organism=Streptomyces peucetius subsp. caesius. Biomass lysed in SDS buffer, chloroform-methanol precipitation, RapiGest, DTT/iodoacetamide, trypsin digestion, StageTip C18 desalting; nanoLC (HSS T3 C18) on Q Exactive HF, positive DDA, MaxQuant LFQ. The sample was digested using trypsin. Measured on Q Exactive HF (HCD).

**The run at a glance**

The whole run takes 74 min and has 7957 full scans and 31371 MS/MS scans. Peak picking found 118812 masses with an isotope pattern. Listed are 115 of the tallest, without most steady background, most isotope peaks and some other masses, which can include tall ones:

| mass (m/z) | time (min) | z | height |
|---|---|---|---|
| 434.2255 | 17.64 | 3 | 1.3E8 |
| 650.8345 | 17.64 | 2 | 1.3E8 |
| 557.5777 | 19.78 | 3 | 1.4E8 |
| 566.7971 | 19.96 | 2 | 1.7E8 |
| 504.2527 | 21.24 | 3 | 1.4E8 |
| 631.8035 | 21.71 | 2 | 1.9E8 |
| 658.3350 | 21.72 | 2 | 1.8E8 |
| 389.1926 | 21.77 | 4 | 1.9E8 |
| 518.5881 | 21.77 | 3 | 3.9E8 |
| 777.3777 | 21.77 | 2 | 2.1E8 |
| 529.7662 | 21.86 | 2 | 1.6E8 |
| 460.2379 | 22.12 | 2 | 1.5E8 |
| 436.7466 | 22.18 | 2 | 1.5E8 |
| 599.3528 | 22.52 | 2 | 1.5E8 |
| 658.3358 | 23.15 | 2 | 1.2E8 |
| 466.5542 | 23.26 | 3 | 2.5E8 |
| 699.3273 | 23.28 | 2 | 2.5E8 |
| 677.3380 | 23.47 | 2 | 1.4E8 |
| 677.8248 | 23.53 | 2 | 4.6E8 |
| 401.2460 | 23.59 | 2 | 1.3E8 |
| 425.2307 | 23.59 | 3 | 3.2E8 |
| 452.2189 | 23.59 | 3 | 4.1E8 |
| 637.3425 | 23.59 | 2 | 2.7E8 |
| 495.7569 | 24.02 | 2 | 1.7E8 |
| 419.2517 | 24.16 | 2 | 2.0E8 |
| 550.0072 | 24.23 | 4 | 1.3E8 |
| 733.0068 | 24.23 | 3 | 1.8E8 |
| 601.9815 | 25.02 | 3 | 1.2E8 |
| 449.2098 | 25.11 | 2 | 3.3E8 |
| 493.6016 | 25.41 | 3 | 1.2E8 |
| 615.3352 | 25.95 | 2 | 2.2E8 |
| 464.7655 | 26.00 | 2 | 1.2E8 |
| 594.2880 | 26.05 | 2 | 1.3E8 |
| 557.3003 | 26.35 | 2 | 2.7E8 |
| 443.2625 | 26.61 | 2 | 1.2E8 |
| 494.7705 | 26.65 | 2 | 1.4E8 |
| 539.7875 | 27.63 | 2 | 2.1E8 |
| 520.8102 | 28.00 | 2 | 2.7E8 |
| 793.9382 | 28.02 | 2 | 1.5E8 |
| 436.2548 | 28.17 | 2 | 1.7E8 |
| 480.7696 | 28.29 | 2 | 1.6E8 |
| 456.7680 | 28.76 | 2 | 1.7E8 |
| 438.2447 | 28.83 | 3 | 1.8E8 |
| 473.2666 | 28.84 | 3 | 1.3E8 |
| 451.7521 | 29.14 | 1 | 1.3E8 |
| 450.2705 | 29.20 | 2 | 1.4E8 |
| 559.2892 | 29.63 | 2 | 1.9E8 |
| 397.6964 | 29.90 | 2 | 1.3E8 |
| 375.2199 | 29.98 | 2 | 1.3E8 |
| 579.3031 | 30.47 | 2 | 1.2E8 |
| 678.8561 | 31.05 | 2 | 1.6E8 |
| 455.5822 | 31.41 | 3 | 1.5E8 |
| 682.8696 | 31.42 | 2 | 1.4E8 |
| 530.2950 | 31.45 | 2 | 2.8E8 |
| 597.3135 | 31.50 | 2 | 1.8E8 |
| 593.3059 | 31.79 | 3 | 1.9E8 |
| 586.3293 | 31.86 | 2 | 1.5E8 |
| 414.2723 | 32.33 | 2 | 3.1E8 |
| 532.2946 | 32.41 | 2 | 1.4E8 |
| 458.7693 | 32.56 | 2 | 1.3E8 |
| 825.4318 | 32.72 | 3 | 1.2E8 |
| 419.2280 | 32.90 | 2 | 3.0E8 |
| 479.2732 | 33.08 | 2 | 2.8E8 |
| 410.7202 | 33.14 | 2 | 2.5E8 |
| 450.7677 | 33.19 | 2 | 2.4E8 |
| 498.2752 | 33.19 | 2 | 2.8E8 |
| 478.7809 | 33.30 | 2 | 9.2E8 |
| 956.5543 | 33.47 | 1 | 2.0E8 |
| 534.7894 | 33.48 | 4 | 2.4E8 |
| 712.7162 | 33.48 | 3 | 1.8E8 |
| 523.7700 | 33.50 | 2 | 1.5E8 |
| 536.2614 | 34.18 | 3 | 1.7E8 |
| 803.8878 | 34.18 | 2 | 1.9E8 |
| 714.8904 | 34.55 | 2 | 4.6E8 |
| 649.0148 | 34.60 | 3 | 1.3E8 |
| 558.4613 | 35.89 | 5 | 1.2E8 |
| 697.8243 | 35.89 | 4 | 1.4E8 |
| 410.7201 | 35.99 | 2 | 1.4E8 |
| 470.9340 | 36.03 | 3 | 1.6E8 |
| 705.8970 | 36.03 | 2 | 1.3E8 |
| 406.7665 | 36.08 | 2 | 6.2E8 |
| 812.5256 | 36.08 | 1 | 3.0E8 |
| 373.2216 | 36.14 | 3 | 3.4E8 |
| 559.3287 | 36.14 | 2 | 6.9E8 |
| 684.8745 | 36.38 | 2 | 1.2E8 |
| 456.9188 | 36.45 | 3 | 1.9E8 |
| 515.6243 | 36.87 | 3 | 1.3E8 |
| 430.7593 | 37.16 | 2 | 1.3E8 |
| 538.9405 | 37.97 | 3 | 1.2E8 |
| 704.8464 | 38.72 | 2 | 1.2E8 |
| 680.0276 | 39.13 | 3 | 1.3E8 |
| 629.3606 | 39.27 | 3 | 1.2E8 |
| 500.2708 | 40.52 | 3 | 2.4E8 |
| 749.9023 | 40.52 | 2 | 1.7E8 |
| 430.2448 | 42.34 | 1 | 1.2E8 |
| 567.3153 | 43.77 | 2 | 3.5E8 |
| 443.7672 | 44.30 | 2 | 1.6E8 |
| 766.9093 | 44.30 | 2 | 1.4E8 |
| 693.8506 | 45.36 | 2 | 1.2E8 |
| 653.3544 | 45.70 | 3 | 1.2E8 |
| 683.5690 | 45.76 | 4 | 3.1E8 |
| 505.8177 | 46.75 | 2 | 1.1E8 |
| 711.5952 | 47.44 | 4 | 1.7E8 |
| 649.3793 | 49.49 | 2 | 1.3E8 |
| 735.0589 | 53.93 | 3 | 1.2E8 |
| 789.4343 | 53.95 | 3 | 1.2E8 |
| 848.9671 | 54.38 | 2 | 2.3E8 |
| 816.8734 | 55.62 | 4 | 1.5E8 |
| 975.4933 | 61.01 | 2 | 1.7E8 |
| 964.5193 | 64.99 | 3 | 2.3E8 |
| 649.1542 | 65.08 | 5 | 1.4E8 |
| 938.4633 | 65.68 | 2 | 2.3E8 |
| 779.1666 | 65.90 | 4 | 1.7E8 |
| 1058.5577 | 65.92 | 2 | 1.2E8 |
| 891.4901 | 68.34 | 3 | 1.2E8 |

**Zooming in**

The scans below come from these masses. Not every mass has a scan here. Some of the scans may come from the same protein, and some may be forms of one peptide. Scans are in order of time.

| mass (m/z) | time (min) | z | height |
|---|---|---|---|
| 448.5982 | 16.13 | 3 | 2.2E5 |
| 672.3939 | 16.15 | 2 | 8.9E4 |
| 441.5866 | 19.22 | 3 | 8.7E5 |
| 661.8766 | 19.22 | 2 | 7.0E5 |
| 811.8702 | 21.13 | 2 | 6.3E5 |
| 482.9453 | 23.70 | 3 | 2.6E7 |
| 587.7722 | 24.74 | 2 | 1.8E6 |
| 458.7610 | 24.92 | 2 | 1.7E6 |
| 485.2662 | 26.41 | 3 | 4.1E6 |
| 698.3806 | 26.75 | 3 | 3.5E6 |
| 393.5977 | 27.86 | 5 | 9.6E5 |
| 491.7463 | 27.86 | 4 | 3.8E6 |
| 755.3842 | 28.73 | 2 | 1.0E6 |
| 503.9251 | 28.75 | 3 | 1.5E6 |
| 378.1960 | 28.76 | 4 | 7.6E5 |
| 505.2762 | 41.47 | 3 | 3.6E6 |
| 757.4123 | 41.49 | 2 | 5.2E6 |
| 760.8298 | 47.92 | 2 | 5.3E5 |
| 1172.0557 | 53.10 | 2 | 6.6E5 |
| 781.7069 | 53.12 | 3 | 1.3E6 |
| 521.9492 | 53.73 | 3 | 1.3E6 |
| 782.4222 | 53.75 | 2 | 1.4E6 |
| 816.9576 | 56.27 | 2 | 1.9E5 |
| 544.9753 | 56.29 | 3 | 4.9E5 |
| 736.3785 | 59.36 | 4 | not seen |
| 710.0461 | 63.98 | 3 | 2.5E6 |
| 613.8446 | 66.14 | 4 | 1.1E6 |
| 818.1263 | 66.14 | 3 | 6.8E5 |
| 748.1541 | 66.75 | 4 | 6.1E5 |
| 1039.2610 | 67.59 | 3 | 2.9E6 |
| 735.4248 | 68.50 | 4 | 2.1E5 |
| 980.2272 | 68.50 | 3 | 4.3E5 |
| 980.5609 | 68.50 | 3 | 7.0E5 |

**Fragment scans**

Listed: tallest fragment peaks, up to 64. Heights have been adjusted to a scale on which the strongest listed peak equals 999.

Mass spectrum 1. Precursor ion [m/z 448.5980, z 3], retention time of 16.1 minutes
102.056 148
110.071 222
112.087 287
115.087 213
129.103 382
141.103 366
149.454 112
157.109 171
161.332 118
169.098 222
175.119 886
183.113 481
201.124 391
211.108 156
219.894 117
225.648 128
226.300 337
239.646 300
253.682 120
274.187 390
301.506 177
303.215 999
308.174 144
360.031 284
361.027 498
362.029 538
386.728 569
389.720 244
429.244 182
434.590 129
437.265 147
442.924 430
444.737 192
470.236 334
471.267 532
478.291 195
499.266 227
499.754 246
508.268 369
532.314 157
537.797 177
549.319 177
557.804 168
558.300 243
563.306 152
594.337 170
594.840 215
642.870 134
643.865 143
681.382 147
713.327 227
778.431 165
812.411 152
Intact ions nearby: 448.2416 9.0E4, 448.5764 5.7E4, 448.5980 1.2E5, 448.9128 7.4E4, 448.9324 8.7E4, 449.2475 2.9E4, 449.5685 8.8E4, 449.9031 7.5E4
Peak assignments: imm. H 110.07, imm. R-NH3 112.09, y1-H2O 157.11, y1 175.12, b4++ 239.65, y8-NH3++ 389.72, b8++ 437.27, p-NH3+++ 442.92, y5 471.27, b4 478.29, y11++ 537.80, b5 549.32, y12++ 594.34, y12++ M+1 594.84, y7-NH3 681.38, y8-NH3 778.43
Putative peptide: RLAHAPARPAAGR 99%

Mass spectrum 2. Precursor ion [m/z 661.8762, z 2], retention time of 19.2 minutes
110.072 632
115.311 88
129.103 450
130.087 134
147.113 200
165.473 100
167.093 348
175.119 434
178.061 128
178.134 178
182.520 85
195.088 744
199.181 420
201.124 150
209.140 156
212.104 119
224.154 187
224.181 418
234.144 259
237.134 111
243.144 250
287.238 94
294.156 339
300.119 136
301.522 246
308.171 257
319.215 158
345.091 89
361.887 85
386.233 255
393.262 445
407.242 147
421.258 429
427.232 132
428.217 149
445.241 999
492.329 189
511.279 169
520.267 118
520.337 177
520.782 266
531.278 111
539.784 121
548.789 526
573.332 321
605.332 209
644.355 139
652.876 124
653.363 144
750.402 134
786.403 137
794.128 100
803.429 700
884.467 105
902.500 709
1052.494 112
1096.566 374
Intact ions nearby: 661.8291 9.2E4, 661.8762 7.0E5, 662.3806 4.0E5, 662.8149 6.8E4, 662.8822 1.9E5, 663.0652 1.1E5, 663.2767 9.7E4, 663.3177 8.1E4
Peak assignments: imm. H 110.07, y1-H2O 129.10, y1-NH3 130.09, y1 147.11, int GH-CO 167.09, int GH 195.09, a2 199.18, int VT 201.12, int HV-CO 209.14, int PN 212.10, y2 234.14, int HV 237.13, int GHV 294.16, int LGH 308.17, a4 393.26, int LGHV 407.24, b4 421.26, y4-H2O 427.23, y4-NH3 428.22, y4 445.24, y9-H2O++ 511.28, y10-H2O++ 539.78, y10++ 548.79, y5 573.33, y11++ 605.33, p-H2O++ 652.88, p-NH3++ 653.36, b7 750.40, y7-NH3 786.40, y7 803.43, y8-H2O 884.47, y8 902.50, y10 1096.57
Putative peptide: ILGHVTEKPNSK 99%
From: ABC transporter ATP-binding protein (OGH68_22820, A0ABY6IAH8)

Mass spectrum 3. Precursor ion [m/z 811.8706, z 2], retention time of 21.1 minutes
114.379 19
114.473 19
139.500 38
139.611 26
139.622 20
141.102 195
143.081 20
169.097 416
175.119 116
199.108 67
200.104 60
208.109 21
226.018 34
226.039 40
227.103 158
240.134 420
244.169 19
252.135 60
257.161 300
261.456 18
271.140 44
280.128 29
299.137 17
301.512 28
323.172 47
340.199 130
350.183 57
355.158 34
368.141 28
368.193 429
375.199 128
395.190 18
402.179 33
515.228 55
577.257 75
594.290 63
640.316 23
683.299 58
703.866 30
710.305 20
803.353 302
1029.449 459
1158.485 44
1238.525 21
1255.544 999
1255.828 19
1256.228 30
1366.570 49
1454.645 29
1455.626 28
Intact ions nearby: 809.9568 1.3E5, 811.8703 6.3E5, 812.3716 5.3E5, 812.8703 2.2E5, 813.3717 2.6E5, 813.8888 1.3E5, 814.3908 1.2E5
Peak assignments: a2 141.10, int AA 143.08, b2 169.10, y1 175.12, int PE-CO 199.11, int AQ 200.10, int PE 227.10, b3 240.13, int AAQ 271.14, a4 340.20, b4-H2O 350.18, int QPE 355.16, b4 368.19, y3 375.20, y7++ 402.18, y9++ 515.23, y5 577.26, b6 594.29, y12-H2O++ 683.30, y7 803.35, y9 1029.45, y10 1158.49, y11-NH3 1238.53, y11 1255.54, y12-NH3 1366.57, y13 1454.65
Putative peptide: PAAQPEPEPESDAER 99%

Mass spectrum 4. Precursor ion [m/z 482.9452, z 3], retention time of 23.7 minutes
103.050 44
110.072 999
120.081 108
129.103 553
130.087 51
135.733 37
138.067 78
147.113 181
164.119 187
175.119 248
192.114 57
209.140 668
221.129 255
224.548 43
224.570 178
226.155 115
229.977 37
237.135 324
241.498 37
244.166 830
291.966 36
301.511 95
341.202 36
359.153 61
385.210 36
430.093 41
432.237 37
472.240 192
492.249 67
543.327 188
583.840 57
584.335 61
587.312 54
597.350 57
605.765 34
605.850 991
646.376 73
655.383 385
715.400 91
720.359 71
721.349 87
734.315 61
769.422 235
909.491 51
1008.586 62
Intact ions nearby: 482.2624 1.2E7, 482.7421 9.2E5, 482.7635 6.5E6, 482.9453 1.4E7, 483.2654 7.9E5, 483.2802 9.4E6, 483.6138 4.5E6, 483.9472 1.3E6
Peak assignments: imm. H 110.07, y1 175.12, a2 209.14, b2 237.14, y7++ 385.21, y5 543.33, y11++ 605.85, y12-H2O++ 646.38, y12++ 655.38, y7 769.42
Putative peptide: HVATLRPEPATVR 99%

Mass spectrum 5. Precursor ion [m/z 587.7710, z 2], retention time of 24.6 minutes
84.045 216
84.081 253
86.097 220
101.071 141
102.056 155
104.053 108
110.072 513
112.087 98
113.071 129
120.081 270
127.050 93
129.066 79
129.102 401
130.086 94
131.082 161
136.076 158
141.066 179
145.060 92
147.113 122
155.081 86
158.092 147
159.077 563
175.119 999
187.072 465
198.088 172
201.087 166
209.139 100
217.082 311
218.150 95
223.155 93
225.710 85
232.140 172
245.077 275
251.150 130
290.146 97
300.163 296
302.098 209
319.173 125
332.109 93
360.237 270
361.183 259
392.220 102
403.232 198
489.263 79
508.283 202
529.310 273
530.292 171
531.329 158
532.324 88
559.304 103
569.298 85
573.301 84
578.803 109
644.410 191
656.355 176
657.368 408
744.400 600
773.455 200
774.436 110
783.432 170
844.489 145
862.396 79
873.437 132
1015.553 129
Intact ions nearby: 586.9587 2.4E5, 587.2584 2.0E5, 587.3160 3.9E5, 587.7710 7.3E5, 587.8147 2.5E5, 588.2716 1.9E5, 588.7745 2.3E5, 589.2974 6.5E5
Peak assignments: imm. E-H2O 84.05, imm. L/I 86.10, imm. E 102.06, imm. R-NH3 112.09, y1-NH3 158.09, a2 159.08, y1 175.12, b2 187.07, y2 232.14, b3 302.10, y3 319.17, int DES 332.11, y5 529.31, y7 657.37, y8 744.40, y9 873.44
Putative peptide: DADESAGPLSGR 99%

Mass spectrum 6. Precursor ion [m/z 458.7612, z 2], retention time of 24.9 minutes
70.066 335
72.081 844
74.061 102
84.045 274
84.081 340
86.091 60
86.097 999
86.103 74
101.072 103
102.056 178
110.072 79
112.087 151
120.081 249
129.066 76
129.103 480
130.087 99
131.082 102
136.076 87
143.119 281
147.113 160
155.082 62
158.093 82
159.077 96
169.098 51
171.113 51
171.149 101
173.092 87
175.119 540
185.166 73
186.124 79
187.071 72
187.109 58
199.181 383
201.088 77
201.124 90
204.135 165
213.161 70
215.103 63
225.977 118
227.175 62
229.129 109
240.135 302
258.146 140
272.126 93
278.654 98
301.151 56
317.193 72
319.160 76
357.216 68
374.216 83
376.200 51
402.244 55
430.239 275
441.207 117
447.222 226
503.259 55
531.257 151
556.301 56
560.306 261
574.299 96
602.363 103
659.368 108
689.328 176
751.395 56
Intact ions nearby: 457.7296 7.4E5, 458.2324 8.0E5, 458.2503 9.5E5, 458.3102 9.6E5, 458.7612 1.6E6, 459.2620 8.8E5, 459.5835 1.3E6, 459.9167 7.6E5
Peak assignments: imm. V 72.08, imm. K-NH3 84.08, imm. L/I 86.10, y1-H2O 129.10, y1-NH3 130.09, a2 131.08, y1 147.11, b2 159.08, y2-H2O 186.12, y2-NH3 187.11, y2 204.14, b3-H2O 240.14, b3 258.15, y3-H2O 301.15, y3 319.16, b4 357.22, y5 447.22, y6 560.31
Putative peptide: ASVVIGADGK 99%

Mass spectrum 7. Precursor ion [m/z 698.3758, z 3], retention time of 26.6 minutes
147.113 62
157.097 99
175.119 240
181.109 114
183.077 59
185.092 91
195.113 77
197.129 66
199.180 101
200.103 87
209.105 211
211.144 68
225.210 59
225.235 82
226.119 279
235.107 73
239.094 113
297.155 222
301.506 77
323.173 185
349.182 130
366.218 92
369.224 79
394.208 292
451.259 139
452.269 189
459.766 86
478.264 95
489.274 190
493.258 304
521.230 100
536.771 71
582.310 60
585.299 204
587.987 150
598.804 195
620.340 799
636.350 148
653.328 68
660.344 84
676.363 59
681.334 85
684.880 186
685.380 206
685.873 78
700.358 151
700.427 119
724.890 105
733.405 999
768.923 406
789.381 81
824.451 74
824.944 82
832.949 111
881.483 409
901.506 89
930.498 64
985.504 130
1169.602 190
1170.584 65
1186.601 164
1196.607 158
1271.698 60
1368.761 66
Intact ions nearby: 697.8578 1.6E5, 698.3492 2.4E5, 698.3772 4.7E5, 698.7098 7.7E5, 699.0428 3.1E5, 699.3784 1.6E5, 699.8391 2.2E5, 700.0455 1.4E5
Peak assignments: y1 175.12, b2 235.11, int PQA 297.16, int PPQ 323.17, y3 369.22, int APPQ 394.21, y8-NH3++ 451.26, y8++ 459.77, y16+++ 587.99, y17+++ 620.34, y11++ 636.35, y12-NH3++ 676.36, y12++ 684.88, y12++ M+1 685.38, y13-NH3++ 724.89, y13++ 733.41, y14++ 768.92, y15++ 832.95, y16++ 881.48, y8-NH3 901.51, y11 1271.70, y12 1368.76
Putative peptide: YAPPQAPPPQQPPAQRPPR 99%

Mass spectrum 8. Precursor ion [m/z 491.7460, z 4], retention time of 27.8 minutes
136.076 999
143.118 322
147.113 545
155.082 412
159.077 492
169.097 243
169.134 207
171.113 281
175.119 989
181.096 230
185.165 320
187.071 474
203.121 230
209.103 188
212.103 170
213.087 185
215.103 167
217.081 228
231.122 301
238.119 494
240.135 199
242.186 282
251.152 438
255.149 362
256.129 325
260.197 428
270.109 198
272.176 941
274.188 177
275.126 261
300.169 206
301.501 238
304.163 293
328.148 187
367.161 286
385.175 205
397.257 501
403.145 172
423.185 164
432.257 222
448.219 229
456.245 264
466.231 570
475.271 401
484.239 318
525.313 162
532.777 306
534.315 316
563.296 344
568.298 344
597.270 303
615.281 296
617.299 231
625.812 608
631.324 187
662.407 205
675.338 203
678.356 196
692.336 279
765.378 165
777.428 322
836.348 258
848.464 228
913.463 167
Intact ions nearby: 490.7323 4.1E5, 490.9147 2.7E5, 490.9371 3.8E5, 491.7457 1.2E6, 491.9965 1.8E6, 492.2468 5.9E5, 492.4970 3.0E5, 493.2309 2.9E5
Peak assignments: y1 147.11, b2 155.08, b3-H2O 238.12, y2-H2O 242.19, b3 256.13, y2 260.20, int PTE 328.15, b4-H2O 367.16, b4 385.18, y3 397.26, int DADT 403.15, a5 456.25, b5-H2O 466.23, y8++ 475.27, b5 484.24, y9++ 532.78, y4 534.32, y10++ 568.30, b6-H2O 597.27, b6 615.28, y11-NH3++ 617.30, y11++ 625.81, y5 662.41, y12++ 675.34, y6 777.43, y7 848.46
Putative peptide: GPTEVMVDADTADKHHLK 99%

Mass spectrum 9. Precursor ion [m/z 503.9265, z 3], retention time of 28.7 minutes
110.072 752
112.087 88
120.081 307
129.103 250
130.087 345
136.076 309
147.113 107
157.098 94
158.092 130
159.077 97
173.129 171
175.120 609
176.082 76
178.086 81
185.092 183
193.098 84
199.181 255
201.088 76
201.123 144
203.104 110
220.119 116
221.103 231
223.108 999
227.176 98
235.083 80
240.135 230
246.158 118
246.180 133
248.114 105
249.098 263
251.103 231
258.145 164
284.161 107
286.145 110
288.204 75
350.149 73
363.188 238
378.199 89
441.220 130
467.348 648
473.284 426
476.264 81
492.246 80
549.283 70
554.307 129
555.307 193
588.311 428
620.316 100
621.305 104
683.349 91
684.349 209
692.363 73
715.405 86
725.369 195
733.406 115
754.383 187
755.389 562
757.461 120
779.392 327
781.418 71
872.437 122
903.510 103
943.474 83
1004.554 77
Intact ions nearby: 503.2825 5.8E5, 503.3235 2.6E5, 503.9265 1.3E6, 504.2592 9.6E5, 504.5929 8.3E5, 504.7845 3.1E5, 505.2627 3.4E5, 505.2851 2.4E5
Peak assignments: imm. H 110.07, imm. R-NH3 112.09, imm. F 120.08, y1-NH3 158.09, y1 175.12, b2-H2O 248.11, b2-NH3 249.10, b3-NH3 350.15, y6++ 363.19, y4 473.28, b5-H2O 549.28, y5 588.31, b6-H2O 620.32, b6-NH3 621.31, y6 725.37, y7 872.44, y8 943.47
Putative peptide: QHTSLAFHDGLQR 99%

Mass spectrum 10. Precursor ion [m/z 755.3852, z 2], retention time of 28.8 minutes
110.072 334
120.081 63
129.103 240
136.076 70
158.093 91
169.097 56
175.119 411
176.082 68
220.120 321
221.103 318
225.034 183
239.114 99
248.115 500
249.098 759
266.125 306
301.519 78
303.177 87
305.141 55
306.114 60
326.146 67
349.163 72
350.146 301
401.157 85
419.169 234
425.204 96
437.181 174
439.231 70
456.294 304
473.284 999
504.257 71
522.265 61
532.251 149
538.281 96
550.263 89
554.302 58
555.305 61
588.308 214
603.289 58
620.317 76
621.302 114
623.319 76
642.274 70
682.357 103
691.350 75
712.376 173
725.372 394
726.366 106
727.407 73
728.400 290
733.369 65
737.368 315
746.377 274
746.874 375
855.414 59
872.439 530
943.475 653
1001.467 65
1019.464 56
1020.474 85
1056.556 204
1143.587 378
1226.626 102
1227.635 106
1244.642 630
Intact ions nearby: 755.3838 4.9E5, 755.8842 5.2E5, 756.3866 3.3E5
Same neutral mass as scan 9, in a different charge state and at about the same time. Recurring here: scan 9's y1, y4, y5, y6, y7 and y8.
Peak assignments: imm. H 110.07, imm. F 120.08, y1-NH3 158.09, y1 175.12, int HT-H2O 221.10, int HT 239.11, b2-H2O 248.12, b2-NH3 249.10, b2 266.13, y2 303.18, int HTS 326.15, b3-H2O 349.16, b3-NH3 350.15, b4-NH3 437.18, int HTSL 439.23, y4 473.28, b5-NH3 550.26, y5 588.31, b6-H2O 620.32, b6-NH3 621.30, y12-H2O++ 682.36, y12++ 691.35, y6 725.37, p-H2O++ 746.38, p-NH3++ 746.87, y7-NH3 855.41, y7 872.44, y8 943.48, b9-H2O 1019.46, y9 1056.56, y10 1143.59, y11-H2O 1226.63, y11-H2O M+1 1227.64, y11 1244.64
Putative peptide: QHTSLAFHDGLQR 99%

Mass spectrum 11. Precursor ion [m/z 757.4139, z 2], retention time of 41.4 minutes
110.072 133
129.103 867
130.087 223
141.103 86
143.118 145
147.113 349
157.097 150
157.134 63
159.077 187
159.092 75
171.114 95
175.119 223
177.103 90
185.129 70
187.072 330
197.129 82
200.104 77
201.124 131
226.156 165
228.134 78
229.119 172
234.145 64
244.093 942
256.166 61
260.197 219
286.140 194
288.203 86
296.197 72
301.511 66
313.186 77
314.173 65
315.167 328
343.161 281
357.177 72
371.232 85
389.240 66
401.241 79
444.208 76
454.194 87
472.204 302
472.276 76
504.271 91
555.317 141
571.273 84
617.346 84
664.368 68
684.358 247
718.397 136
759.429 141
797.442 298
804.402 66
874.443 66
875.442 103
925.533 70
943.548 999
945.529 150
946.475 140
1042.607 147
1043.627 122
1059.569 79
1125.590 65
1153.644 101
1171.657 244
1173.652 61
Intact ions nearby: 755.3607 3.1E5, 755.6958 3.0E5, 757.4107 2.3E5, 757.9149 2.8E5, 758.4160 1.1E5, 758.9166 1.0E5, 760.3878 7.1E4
Peak assignments: y1-H2O 129.10, y1-NH3 130.09, y1 147.11, int GV 157.10, a2 159.08, b2 187.07, int VP 197.13, int VE-CO 201.12, int PK 226.16, int AGV 228.13, int VE 229.12, b3 244.09, y2 260.20, int GVE 286.14, a4 315.17, b4 343.16, int AGVE 357.18, y3-H2O 371.23, y3 389.24, a5 444.21, b5-H2O 454.19, b5 472.20, y8++ 472.28, y4 504.27, int PKTID 555.32, b6 571.27, y5 617.35, b13++ 684.36, y6 718.40, y8-H2O 925.53, y8 943.55, y9 1042.61, b11 1125.59, y10-H2O 1153.64, y10 1171.66
Putative peptide: DAGVEVPKTIDELK 99%

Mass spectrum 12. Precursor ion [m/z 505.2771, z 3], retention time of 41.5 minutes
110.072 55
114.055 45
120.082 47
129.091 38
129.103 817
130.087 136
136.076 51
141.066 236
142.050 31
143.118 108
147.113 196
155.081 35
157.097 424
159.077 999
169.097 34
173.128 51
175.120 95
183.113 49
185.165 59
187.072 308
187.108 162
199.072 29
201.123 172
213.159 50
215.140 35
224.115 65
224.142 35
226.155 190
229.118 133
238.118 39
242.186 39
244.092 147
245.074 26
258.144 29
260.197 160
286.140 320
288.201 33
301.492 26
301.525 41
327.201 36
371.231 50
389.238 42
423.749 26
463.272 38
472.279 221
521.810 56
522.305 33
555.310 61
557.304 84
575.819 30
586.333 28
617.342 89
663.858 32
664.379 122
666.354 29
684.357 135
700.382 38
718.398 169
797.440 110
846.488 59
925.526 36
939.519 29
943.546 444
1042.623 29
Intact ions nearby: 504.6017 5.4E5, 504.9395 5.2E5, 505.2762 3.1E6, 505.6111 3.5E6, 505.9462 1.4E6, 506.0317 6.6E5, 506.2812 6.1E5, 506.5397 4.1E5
Same neutral mass as scan 11, in a different charge state and at about the same time. The peaks in common include that scan's y1, y2, y3, y5, y6, y8, y8++ and y9.
Peak assignments: y1-H2O 129.10, y1-NH3 130.09, y1 147.11, int GV 157.10, a2 159.08, b2 187.07, int VE-CO 201.12, int TI 215.14, int PK 226.16, int VE 229.12, y2-H2O 242.19, b3 244.09, int DE 245.07, y2 260.20, int GVE 286.14, int PKT 327.20, y3-H2O 371.23, y3 389.24, y7++ 423.75, y8-H2O++ 463.27, y8++ 472.28, y9++ 521.81, int PKTID 555.31, y10++ 586.33, y5 617.34, y12++ 664.38, b13++ 684.36, y6-H2O 700.38, y6 718.40, y7 846.49, y8-H2O 925.53, y8 943.55, y9 1042.62
Putative peptide: DAGVEVPKTIDELK 99%

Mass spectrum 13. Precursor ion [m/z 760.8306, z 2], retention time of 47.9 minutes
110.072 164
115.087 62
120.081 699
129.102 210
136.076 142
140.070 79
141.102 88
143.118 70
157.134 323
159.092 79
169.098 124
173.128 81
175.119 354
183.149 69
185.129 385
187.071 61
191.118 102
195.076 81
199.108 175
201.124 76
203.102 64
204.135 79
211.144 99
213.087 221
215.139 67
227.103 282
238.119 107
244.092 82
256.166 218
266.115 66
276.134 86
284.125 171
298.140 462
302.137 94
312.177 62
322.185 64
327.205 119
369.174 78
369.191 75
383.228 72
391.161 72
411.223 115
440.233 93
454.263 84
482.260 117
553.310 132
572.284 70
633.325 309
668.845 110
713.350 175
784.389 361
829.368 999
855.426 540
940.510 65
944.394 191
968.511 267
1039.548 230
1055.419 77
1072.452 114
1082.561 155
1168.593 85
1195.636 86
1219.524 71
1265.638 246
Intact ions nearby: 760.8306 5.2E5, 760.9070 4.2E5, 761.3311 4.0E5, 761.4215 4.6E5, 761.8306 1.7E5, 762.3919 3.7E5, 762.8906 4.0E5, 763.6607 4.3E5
Peak assignments: imm. F 120.08, imm. Y 136.08, y1 175.12, a2 203.10, b2-H2O 213.09, b3-H2O 284.13, b3 302.14, y2 322.19, int FQD 391.16, y4 572.28, y6 829.37, y7 944.39, y8-NH3 1055.42, y8 1072.45, y9 1219.52
Putative peptide: ETAFQDPC[+57.0215]SYFR 99%
Likely interfering peptide: AIAPEALAAC[+57.0215]IAGHR, charge 2, m/z 760.91; its peaks: b2 185.13, b3 256.17, y2 312.18, b5 482.26, y6 713.35, y7 784.39, y8 855.43, y9 968.51, y10 1039.55, y11 1168.59, y12 1265.64

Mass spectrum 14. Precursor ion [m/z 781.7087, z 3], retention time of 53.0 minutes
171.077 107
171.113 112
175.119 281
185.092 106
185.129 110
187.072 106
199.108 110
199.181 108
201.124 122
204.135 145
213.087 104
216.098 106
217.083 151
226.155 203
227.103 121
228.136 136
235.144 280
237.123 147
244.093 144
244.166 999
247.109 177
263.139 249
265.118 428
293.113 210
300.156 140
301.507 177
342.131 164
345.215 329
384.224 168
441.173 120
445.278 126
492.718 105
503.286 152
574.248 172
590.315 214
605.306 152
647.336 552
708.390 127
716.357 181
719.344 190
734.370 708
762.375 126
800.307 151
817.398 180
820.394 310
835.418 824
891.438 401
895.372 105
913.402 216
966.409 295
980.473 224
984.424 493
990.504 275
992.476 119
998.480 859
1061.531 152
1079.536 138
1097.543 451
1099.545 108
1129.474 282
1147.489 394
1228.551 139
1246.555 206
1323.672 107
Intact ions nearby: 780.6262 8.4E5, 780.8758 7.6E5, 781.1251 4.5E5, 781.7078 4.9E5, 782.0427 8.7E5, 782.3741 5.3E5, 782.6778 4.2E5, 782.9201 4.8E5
Peak assignments: int TP-CO 171.11, int LA 185.13, int TP 199.11, b2 217.08, y2-H2O 226.16, int PE 227.10, int YV-CO 235.14, int YT-CO 237.12, y2 244.17, int YT-H2O 247.11, int YV 263.14, int YT 265.12, int DLA 300.16, int PED 342.13, y3 345.22, y4-H2O 384.22, b6-H2O 441.17, y5 503.29, y6 590.32, y7 647.34, y8-H2O 716.36, y8 734.37, b9 800.31, y9-H2O 817.40, y9 835.42, b10-H2O 895.37, b10 913.40, b11-H2O 966.41, y10-H2O 980.47, b11 984.42, y10 998.48, y11-H2O 1079.54, y11 1097.54, b12-H2O 1129.47, b12 1147.49, b13-H2O 1228.55, b13 1246.56
Putative peptide: TDGGAGPEDLAYVVYTSGSTGTPK 99%

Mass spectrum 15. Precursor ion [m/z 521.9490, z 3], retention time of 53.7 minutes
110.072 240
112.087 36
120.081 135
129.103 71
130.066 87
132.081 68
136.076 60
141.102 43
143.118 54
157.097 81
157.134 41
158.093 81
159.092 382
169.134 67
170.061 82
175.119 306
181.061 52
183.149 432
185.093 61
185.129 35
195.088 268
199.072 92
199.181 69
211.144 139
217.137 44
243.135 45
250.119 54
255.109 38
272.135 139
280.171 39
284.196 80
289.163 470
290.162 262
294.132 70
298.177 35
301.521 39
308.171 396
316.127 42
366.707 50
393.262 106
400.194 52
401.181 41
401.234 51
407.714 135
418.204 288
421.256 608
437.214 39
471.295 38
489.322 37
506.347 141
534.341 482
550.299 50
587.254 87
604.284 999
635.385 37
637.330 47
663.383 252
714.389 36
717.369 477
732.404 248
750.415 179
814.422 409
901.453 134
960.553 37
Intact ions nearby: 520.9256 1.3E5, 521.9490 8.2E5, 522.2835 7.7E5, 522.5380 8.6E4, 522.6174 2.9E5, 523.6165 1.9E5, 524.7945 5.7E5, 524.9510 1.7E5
Peak assignments: imm. H 110.07, imm. R-NH3 112.09, int SP-CO 157.10, y1-NH3 158.09, imm. W 159.09, y1 175.12, int PL-CO 183.15, int SP 185.09, b2 195.09, int PL 211.14, int LE 243.14, y2-NH3 272.14, int GLL 284.20, y2 289.16, b3-H2O 290.16, y4-NH3++ 294.13, int SPL 298.18, b3 308.17, int WE 316.13, b7-H2O++ 366.71, a4 393.26, y3-H2O 400.19, y3-NH3 401.18, y6++ 407.71, y3 418.20, b4 421.26, a5 506.35, b5 534.34, y4-NH3 587.25, y4 604.28, a6 635.39, b6 663.38, y5 717.37, b7-H2O 732.40, b7 750.42, y6 814.42, y7 901.45, b9 960.55
Putative peptide: HGLLLESPLWENR 99%
From: ABC transporter ATP-binding protein (OGH68_22820, A0ABY6IAH8)

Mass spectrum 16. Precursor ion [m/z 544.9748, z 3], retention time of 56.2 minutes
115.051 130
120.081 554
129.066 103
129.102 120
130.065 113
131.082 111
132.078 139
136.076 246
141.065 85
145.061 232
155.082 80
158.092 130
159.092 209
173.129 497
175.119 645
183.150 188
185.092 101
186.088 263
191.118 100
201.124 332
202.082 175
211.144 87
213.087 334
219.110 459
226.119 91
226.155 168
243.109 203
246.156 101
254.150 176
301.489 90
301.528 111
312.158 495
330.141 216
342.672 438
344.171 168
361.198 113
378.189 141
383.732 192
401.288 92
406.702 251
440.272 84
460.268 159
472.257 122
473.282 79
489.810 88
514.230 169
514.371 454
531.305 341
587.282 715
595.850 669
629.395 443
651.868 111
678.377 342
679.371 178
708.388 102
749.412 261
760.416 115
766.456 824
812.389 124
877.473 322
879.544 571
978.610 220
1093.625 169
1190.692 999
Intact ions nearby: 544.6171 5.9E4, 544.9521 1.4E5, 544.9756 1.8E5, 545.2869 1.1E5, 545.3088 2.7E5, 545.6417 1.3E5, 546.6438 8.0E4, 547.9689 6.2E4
Peak assignments: int GG 115.05, int SG 145.06, y1-NH3 158.09, a2 173.13, y1 175.12, int PD-CO 185.09, int GQ 186.09, b2 201.12, int SGG 202.08, int PD 213.09, int QP 226.12, int GGQ 243.11, int PDV 312.16, int SGGQ 330.14, y6++ 383.73, y3 401.29, y7++ 440.27, y8++ 489.81, y4 514.37, y10++ 595.85, y5 629.40, y13-NH3++ 708.39, y14++ 760.42, y6 766.46, y7 879.54, y8 978.61, y10 1190.69
Putative peptide: ISGGQPDVLHDLLLR 99%

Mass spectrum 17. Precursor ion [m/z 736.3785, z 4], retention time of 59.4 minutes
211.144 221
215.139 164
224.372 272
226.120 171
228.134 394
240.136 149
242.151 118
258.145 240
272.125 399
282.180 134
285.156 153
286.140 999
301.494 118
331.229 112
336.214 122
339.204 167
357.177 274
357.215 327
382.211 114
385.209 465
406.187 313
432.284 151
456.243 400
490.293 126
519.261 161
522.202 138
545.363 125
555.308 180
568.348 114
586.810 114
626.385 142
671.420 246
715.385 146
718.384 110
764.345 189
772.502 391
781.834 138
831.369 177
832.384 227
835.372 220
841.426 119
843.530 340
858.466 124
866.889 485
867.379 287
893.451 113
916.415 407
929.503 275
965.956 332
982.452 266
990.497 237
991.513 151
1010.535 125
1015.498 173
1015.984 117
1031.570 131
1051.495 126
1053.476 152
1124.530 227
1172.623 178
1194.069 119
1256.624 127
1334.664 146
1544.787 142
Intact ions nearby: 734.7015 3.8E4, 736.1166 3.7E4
Peak assignments: int AVG 228.13, int AVS-H2O 240.14, int AVS 258.15, b3 272.13, int GDL 286.14, int GDLA 357.18, a4 357.22, b4 385.21, y3 406.19, b5 456.24, b6 555.31, y13++ 781.83, y14++ 831.37, y15++ 866.89, y16++ 916.42, y17++ 965.96, y18++ 1015.50
Putative peptide: VGDLAVGDLAVVVAVSC[+57.0215]PHRGEAFDAC[+57.0215]R at M+2 90%

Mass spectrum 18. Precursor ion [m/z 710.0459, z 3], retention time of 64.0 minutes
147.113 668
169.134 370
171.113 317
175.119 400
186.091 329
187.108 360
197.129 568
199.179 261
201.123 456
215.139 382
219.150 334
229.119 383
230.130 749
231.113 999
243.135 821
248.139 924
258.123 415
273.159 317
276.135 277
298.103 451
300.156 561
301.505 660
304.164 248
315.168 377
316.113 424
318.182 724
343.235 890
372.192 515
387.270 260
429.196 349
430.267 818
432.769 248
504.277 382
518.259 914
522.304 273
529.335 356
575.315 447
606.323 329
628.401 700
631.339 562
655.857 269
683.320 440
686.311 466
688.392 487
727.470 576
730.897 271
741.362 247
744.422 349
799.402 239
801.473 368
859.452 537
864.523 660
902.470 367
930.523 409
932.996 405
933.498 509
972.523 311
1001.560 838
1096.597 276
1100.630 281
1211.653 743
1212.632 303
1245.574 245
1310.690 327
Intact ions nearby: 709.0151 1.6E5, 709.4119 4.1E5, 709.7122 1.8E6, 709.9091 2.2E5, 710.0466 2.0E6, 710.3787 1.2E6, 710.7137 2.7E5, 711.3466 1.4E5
Peak assignments: y1 147.11, a2 248.14, b2-H2O 258.12, b2 276.14, int EAD-H2O 298.10, int ADL 300.16, int EAD 316.11, y3 343.24, b3-NH3 372.19, int LEAD 429.20, y4 430.27, y8++ 432.77, b4 518.26, y5 529.34, y11++ 606.32, y6 628.40, y12++ 655.86, b6-H2O 686.31, y7 727.47, b13-H2O++ 741.36, b7-H2O 799.40, y8 864.52, y10 1096.60, y11 1211.65, b11-H2O 1245.57, y12 1310.69
Putative peptide: QFLEADLVDTMHVVVSPVK at M+1 99%

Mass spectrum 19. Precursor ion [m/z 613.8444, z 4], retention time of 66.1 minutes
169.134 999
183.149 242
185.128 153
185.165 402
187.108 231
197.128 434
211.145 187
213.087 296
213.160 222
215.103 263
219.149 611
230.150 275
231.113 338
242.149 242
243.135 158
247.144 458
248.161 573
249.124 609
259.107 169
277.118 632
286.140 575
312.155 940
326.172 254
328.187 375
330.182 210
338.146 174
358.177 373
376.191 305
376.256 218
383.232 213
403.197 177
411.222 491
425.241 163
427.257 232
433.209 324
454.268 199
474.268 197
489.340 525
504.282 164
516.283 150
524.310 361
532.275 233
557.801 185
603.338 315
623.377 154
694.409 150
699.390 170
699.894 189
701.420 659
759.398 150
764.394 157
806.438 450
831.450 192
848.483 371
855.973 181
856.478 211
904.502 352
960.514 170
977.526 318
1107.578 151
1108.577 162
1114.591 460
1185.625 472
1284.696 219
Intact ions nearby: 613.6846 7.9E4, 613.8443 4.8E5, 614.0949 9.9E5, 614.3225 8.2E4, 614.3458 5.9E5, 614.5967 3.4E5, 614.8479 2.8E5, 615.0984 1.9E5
Peak assignments: y2-H2O 230.15, y2 248.16, b3 286.14, int PVD 312.16, int PDL 326.17, int DVL 328.19, int AHE 338.15, y3 376.26, int PVDV 411.22, int LPVD 425.24, int VDVL 427.26, b4 433.21, int PDLK 454.27, y4 489.34, a5 504.28, int PVDVL 524.31, b5 532.28, y9++ 557.80, y16+++ 603.34, int PVDVLV 623.38, y12++ 699.39, y12++ M+1 699.89, y6 701.42, y14++ 806.44, y7-NH3 831.45, y7 848.48, y15++ 855.97, y15++ M+1 856.48, y16++ 904.50, y8-NH3 960.51, y8 977.53, y9 1114.59, y10 1185.63, y11 1284.70
Putative peptide: GVEFVLPVDVLVAHEFPDLKTK 99%

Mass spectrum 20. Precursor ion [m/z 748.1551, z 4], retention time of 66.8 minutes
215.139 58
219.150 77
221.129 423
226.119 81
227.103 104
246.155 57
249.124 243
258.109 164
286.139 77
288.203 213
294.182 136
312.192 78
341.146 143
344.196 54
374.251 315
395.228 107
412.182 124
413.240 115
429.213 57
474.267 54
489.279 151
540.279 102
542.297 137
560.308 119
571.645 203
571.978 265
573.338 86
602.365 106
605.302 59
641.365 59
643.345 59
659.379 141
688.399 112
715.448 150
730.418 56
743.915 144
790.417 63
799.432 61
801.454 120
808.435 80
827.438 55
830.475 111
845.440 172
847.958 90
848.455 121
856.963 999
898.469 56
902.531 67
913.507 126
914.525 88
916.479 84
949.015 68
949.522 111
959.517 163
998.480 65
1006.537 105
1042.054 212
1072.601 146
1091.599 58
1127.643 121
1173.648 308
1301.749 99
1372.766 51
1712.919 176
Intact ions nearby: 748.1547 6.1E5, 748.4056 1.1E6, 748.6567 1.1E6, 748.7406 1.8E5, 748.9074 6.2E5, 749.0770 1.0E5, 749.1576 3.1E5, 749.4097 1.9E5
Peak assignments: int TL 215.14, a2 221.13, int PE 227.10, y2 246.16, b2 249.12, int ADA 258.11, int VAD 286.14, int PTL-H2O 294.18, int PTL 312.19, int PEN 341.15, y3 374.25, int PENA 412.18, int TPTL 413.24, b4-H2O 429.21, y4 489.28, int PENAK 540.28, b5-H2O 542.30, b5 560.31, y15+++ 571.65, y15+++ M+1 571.98, y5 602.37, b6-H2O 643.35, int PTLTFV 659.38, y6 715.45, y13++ 743.92, b7-H2O 790.42, y14-H2O++ 799.43, y7 830.48, y15-H2O++ 847.96, y23+++ 848.46, y15++ 856.96, y16++ 913.51, y8 959.52, y18++ 1006.54, y19++ 1042.05, y9 1072.60, y20++ 1091.60, y10 1173.65, y11 1301.75, y15 1712.92
Putative peptide: FTPTLTFVADALPENAKTIEDLLDKAR 99%

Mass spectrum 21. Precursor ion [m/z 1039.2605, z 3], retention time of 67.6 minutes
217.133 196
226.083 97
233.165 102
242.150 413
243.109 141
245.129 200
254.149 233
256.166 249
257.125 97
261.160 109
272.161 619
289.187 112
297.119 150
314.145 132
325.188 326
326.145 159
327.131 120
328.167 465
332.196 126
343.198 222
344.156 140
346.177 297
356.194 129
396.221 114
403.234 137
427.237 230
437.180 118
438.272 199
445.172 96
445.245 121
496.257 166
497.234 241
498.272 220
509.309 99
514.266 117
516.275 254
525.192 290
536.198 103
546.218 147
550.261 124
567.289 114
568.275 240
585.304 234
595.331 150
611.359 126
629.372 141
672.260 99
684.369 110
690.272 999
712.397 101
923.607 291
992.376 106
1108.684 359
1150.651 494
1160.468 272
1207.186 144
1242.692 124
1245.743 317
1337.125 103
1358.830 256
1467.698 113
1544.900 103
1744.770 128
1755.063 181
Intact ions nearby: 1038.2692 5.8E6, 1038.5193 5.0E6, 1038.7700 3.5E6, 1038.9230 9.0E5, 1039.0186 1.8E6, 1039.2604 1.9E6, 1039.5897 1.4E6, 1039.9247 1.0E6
Peak assignments: no ion series assigned
Putative peptide: unidentified

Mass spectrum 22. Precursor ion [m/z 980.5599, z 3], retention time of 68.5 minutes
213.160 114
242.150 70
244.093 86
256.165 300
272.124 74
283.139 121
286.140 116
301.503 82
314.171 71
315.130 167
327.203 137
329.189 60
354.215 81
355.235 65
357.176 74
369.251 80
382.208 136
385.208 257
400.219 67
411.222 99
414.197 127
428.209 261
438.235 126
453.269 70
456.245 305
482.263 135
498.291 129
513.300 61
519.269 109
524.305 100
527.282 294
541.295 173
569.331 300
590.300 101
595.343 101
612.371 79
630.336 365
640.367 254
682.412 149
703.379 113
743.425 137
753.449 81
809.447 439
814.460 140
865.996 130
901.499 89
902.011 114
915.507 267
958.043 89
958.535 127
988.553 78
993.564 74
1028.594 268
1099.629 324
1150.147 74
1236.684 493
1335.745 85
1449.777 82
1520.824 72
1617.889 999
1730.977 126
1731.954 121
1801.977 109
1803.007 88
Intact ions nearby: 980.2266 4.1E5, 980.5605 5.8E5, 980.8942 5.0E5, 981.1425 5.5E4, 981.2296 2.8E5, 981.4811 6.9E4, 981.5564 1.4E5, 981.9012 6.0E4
Peak assignments: b2 213.16, int GDA 244.09, int AAI 256.17, int EAA 272.12, int PAN 283.14, int LGD 286.14, int IEA 314.17, int GDAA 315.13, int AALA 327.20, y3 329.19, int LGDA 357.18, int AAII 369.25, int PANV 382.21, b4 385.21, b5-H2O 438.24, b5 456.25, int PANVH 519.27, b6 527.28, int PANVHA 590.30, a7 612.37, y6 630.34, b7 640.37, y7 743.43, b8 753.45, y16++ 809.45, y8 814.46, y17++ 866.00, y18++ 901.50, y9 915.51, y19++ 958.04, y20++ 993.56, y10 1028.59, y11 1099.63, y23++ 1150.15, y12 1236.68, y13 1335.75, y14 1449.78, y15 1520.82, y16 1617.89, y17 1730.98, y18 1801.98
Putative peptide: VLGDAAIIEAALALPANVHALTALPGFGPR at M+1 99%

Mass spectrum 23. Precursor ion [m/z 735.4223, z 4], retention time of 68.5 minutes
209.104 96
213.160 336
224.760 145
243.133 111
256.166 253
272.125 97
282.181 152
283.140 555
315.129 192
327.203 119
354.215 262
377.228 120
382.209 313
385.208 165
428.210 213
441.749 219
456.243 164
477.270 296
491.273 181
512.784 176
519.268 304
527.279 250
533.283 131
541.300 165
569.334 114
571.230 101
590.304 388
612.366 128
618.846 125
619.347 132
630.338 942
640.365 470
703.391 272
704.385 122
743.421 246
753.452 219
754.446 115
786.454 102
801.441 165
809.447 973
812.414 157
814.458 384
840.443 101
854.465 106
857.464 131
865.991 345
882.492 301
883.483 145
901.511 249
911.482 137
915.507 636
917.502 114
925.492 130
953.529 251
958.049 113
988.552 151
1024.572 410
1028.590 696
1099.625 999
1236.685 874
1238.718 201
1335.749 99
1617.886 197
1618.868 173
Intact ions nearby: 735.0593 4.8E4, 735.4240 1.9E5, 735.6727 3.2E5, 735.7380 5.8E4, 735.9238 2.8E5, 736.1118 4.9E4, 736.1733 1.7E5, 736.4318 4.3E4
Peak assignments: int HA 209.10, b2 213.16, int IE 243.13, int AAI 256.17, int EAA 272.13, int ALP 282.18, int PAN 283.14, int GDAA 315.13, int AALA 327.20, int PANV 382.21, b4 385.21, b5 456.24, int PANVH 519.27, b6 527.28, y5 533.28, int PANVHA 590.30, y12++ 618.85, y12++ M+1 619.35, y6 630.34, b7 640.37, y7 743.42, b8 753.45, y16++ 809.45, y8 814.46, y17++ 865.99, b9 882.49, y18++ 901.51, y9 915.51, b10 953.53, y19++ 958.05, b11 1024.57, y10 1028.59, y11 1099.63, y12 1236.69, y13 1335.75, y16 1617.89
Putative peptide: VLGDAAIIEAALALPANVHALTALPGFGPR 99%

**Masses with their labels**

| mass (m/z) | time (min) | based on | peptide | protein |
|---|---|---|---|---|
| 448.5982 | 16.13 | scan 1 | RLAHAPARPAAGR | - |
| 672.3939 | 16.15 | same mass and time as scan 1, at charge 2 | RLAHAPARPAAGR | - |
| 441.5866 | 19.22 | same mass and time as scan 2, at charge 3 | ILGHVTEKPNSK | ABC transporter ATP-binding protein (A0ABY6IAH8) |
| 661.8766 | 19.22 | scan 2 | ILGHVTEKPNSK | ABC transporter ATP-binding protein (A0ABY6IAH8) |
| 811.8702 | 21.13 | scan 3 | PAAQPEPEPESDAER | - |
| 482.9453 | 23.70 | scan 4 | HVATLRPEPATVR | - |
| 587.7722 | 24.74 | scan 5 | DADESAGPLSGR | - |
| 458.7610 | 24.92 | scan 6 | ASVVIGADGK | - |
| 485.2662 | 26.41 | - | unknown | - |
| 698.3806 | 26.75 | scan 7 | YAPPQAPPPQQPPAQRPPR | - |
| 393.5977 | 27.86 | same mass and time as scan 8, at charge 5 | GPTEVMVDADTADKHHLK | - |
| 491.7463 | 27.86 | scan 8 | GPTEVMVDADTADKHHLK | - |
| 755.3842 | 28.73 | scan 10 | QHTSLAFHDGLQR | - |
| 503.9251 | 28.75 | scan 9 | QHTSLAFHDGLQR | - |
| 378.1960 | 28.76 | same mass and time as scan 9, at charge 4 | QHTSLAFHDGLQR | - |
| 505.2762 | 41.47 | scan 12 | DAGVEVPKTIDELK | - |
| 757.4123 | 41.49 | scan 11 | DAGVEVPKTIDELK | - |
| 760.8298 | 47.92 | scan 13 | ETAFQDPC[+57.0215]SYFR | - |
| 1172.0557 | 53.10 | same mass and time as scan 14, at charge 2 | TDGGAGPEDLAYVVYTSGSTGTPK | - |
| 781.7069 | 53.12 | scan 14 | TDGGAGPEDLAYVVYTSGSTGTPK | - |
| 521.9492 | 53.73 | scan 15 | HGLLLESPLWENR | ABC transporter ATP-binding protein (A0ABY6IAH8) |
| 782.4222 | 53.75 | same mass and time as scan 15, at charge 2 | HGLLLESPLWENR | ABC transporter ATP-binding protein (A0ABY6IAH8) |
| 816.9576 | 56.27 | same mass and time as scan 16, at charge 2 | ISGGQPDVLHDLLLR | - |
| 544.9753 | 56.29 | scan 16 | ISGGQPDVLHDLLLR | - |
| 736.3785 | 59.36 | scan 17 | VGDLAVGDLAVVVAVSC[+57.0215]PHRGEAFDAC[+57.0215]R at M+2 | - |
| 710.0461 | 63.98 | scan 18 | QFLEADLVDTMHVVVSPVK at M+1 | - |
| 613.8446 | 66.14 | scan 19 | GVEFVLPVDVLVAHEFPDLKTK | - |
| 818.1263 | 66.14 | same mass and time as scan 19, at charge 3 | GVEFVLPVDVLVAHEFPDLKTK | - |
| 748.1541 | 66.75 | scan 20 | FTPTLTFVADALPENAKTIEDLLDKAR | - |
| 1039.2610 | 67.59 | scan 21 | unknown | - |
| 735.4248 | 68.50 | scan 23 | VLGDAAIIEAALALPANVHALTALPGFGPR | - |
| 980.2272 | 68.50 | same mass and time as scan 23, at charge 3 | VLGDAAIIEAALALPANVHALTALPGFGPR | - |
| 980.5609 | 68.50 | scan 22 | VLGDAAIIEAALALPANVHALTALPGFGPR at M+1 | - |

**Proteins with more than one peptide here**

- Scans 2 and 15: 2 peptides of ABC transporter ATP-binding protein (OGH68_22820, A0ABY6IAH8). These scans cover residues 375-399 of its 545 residues.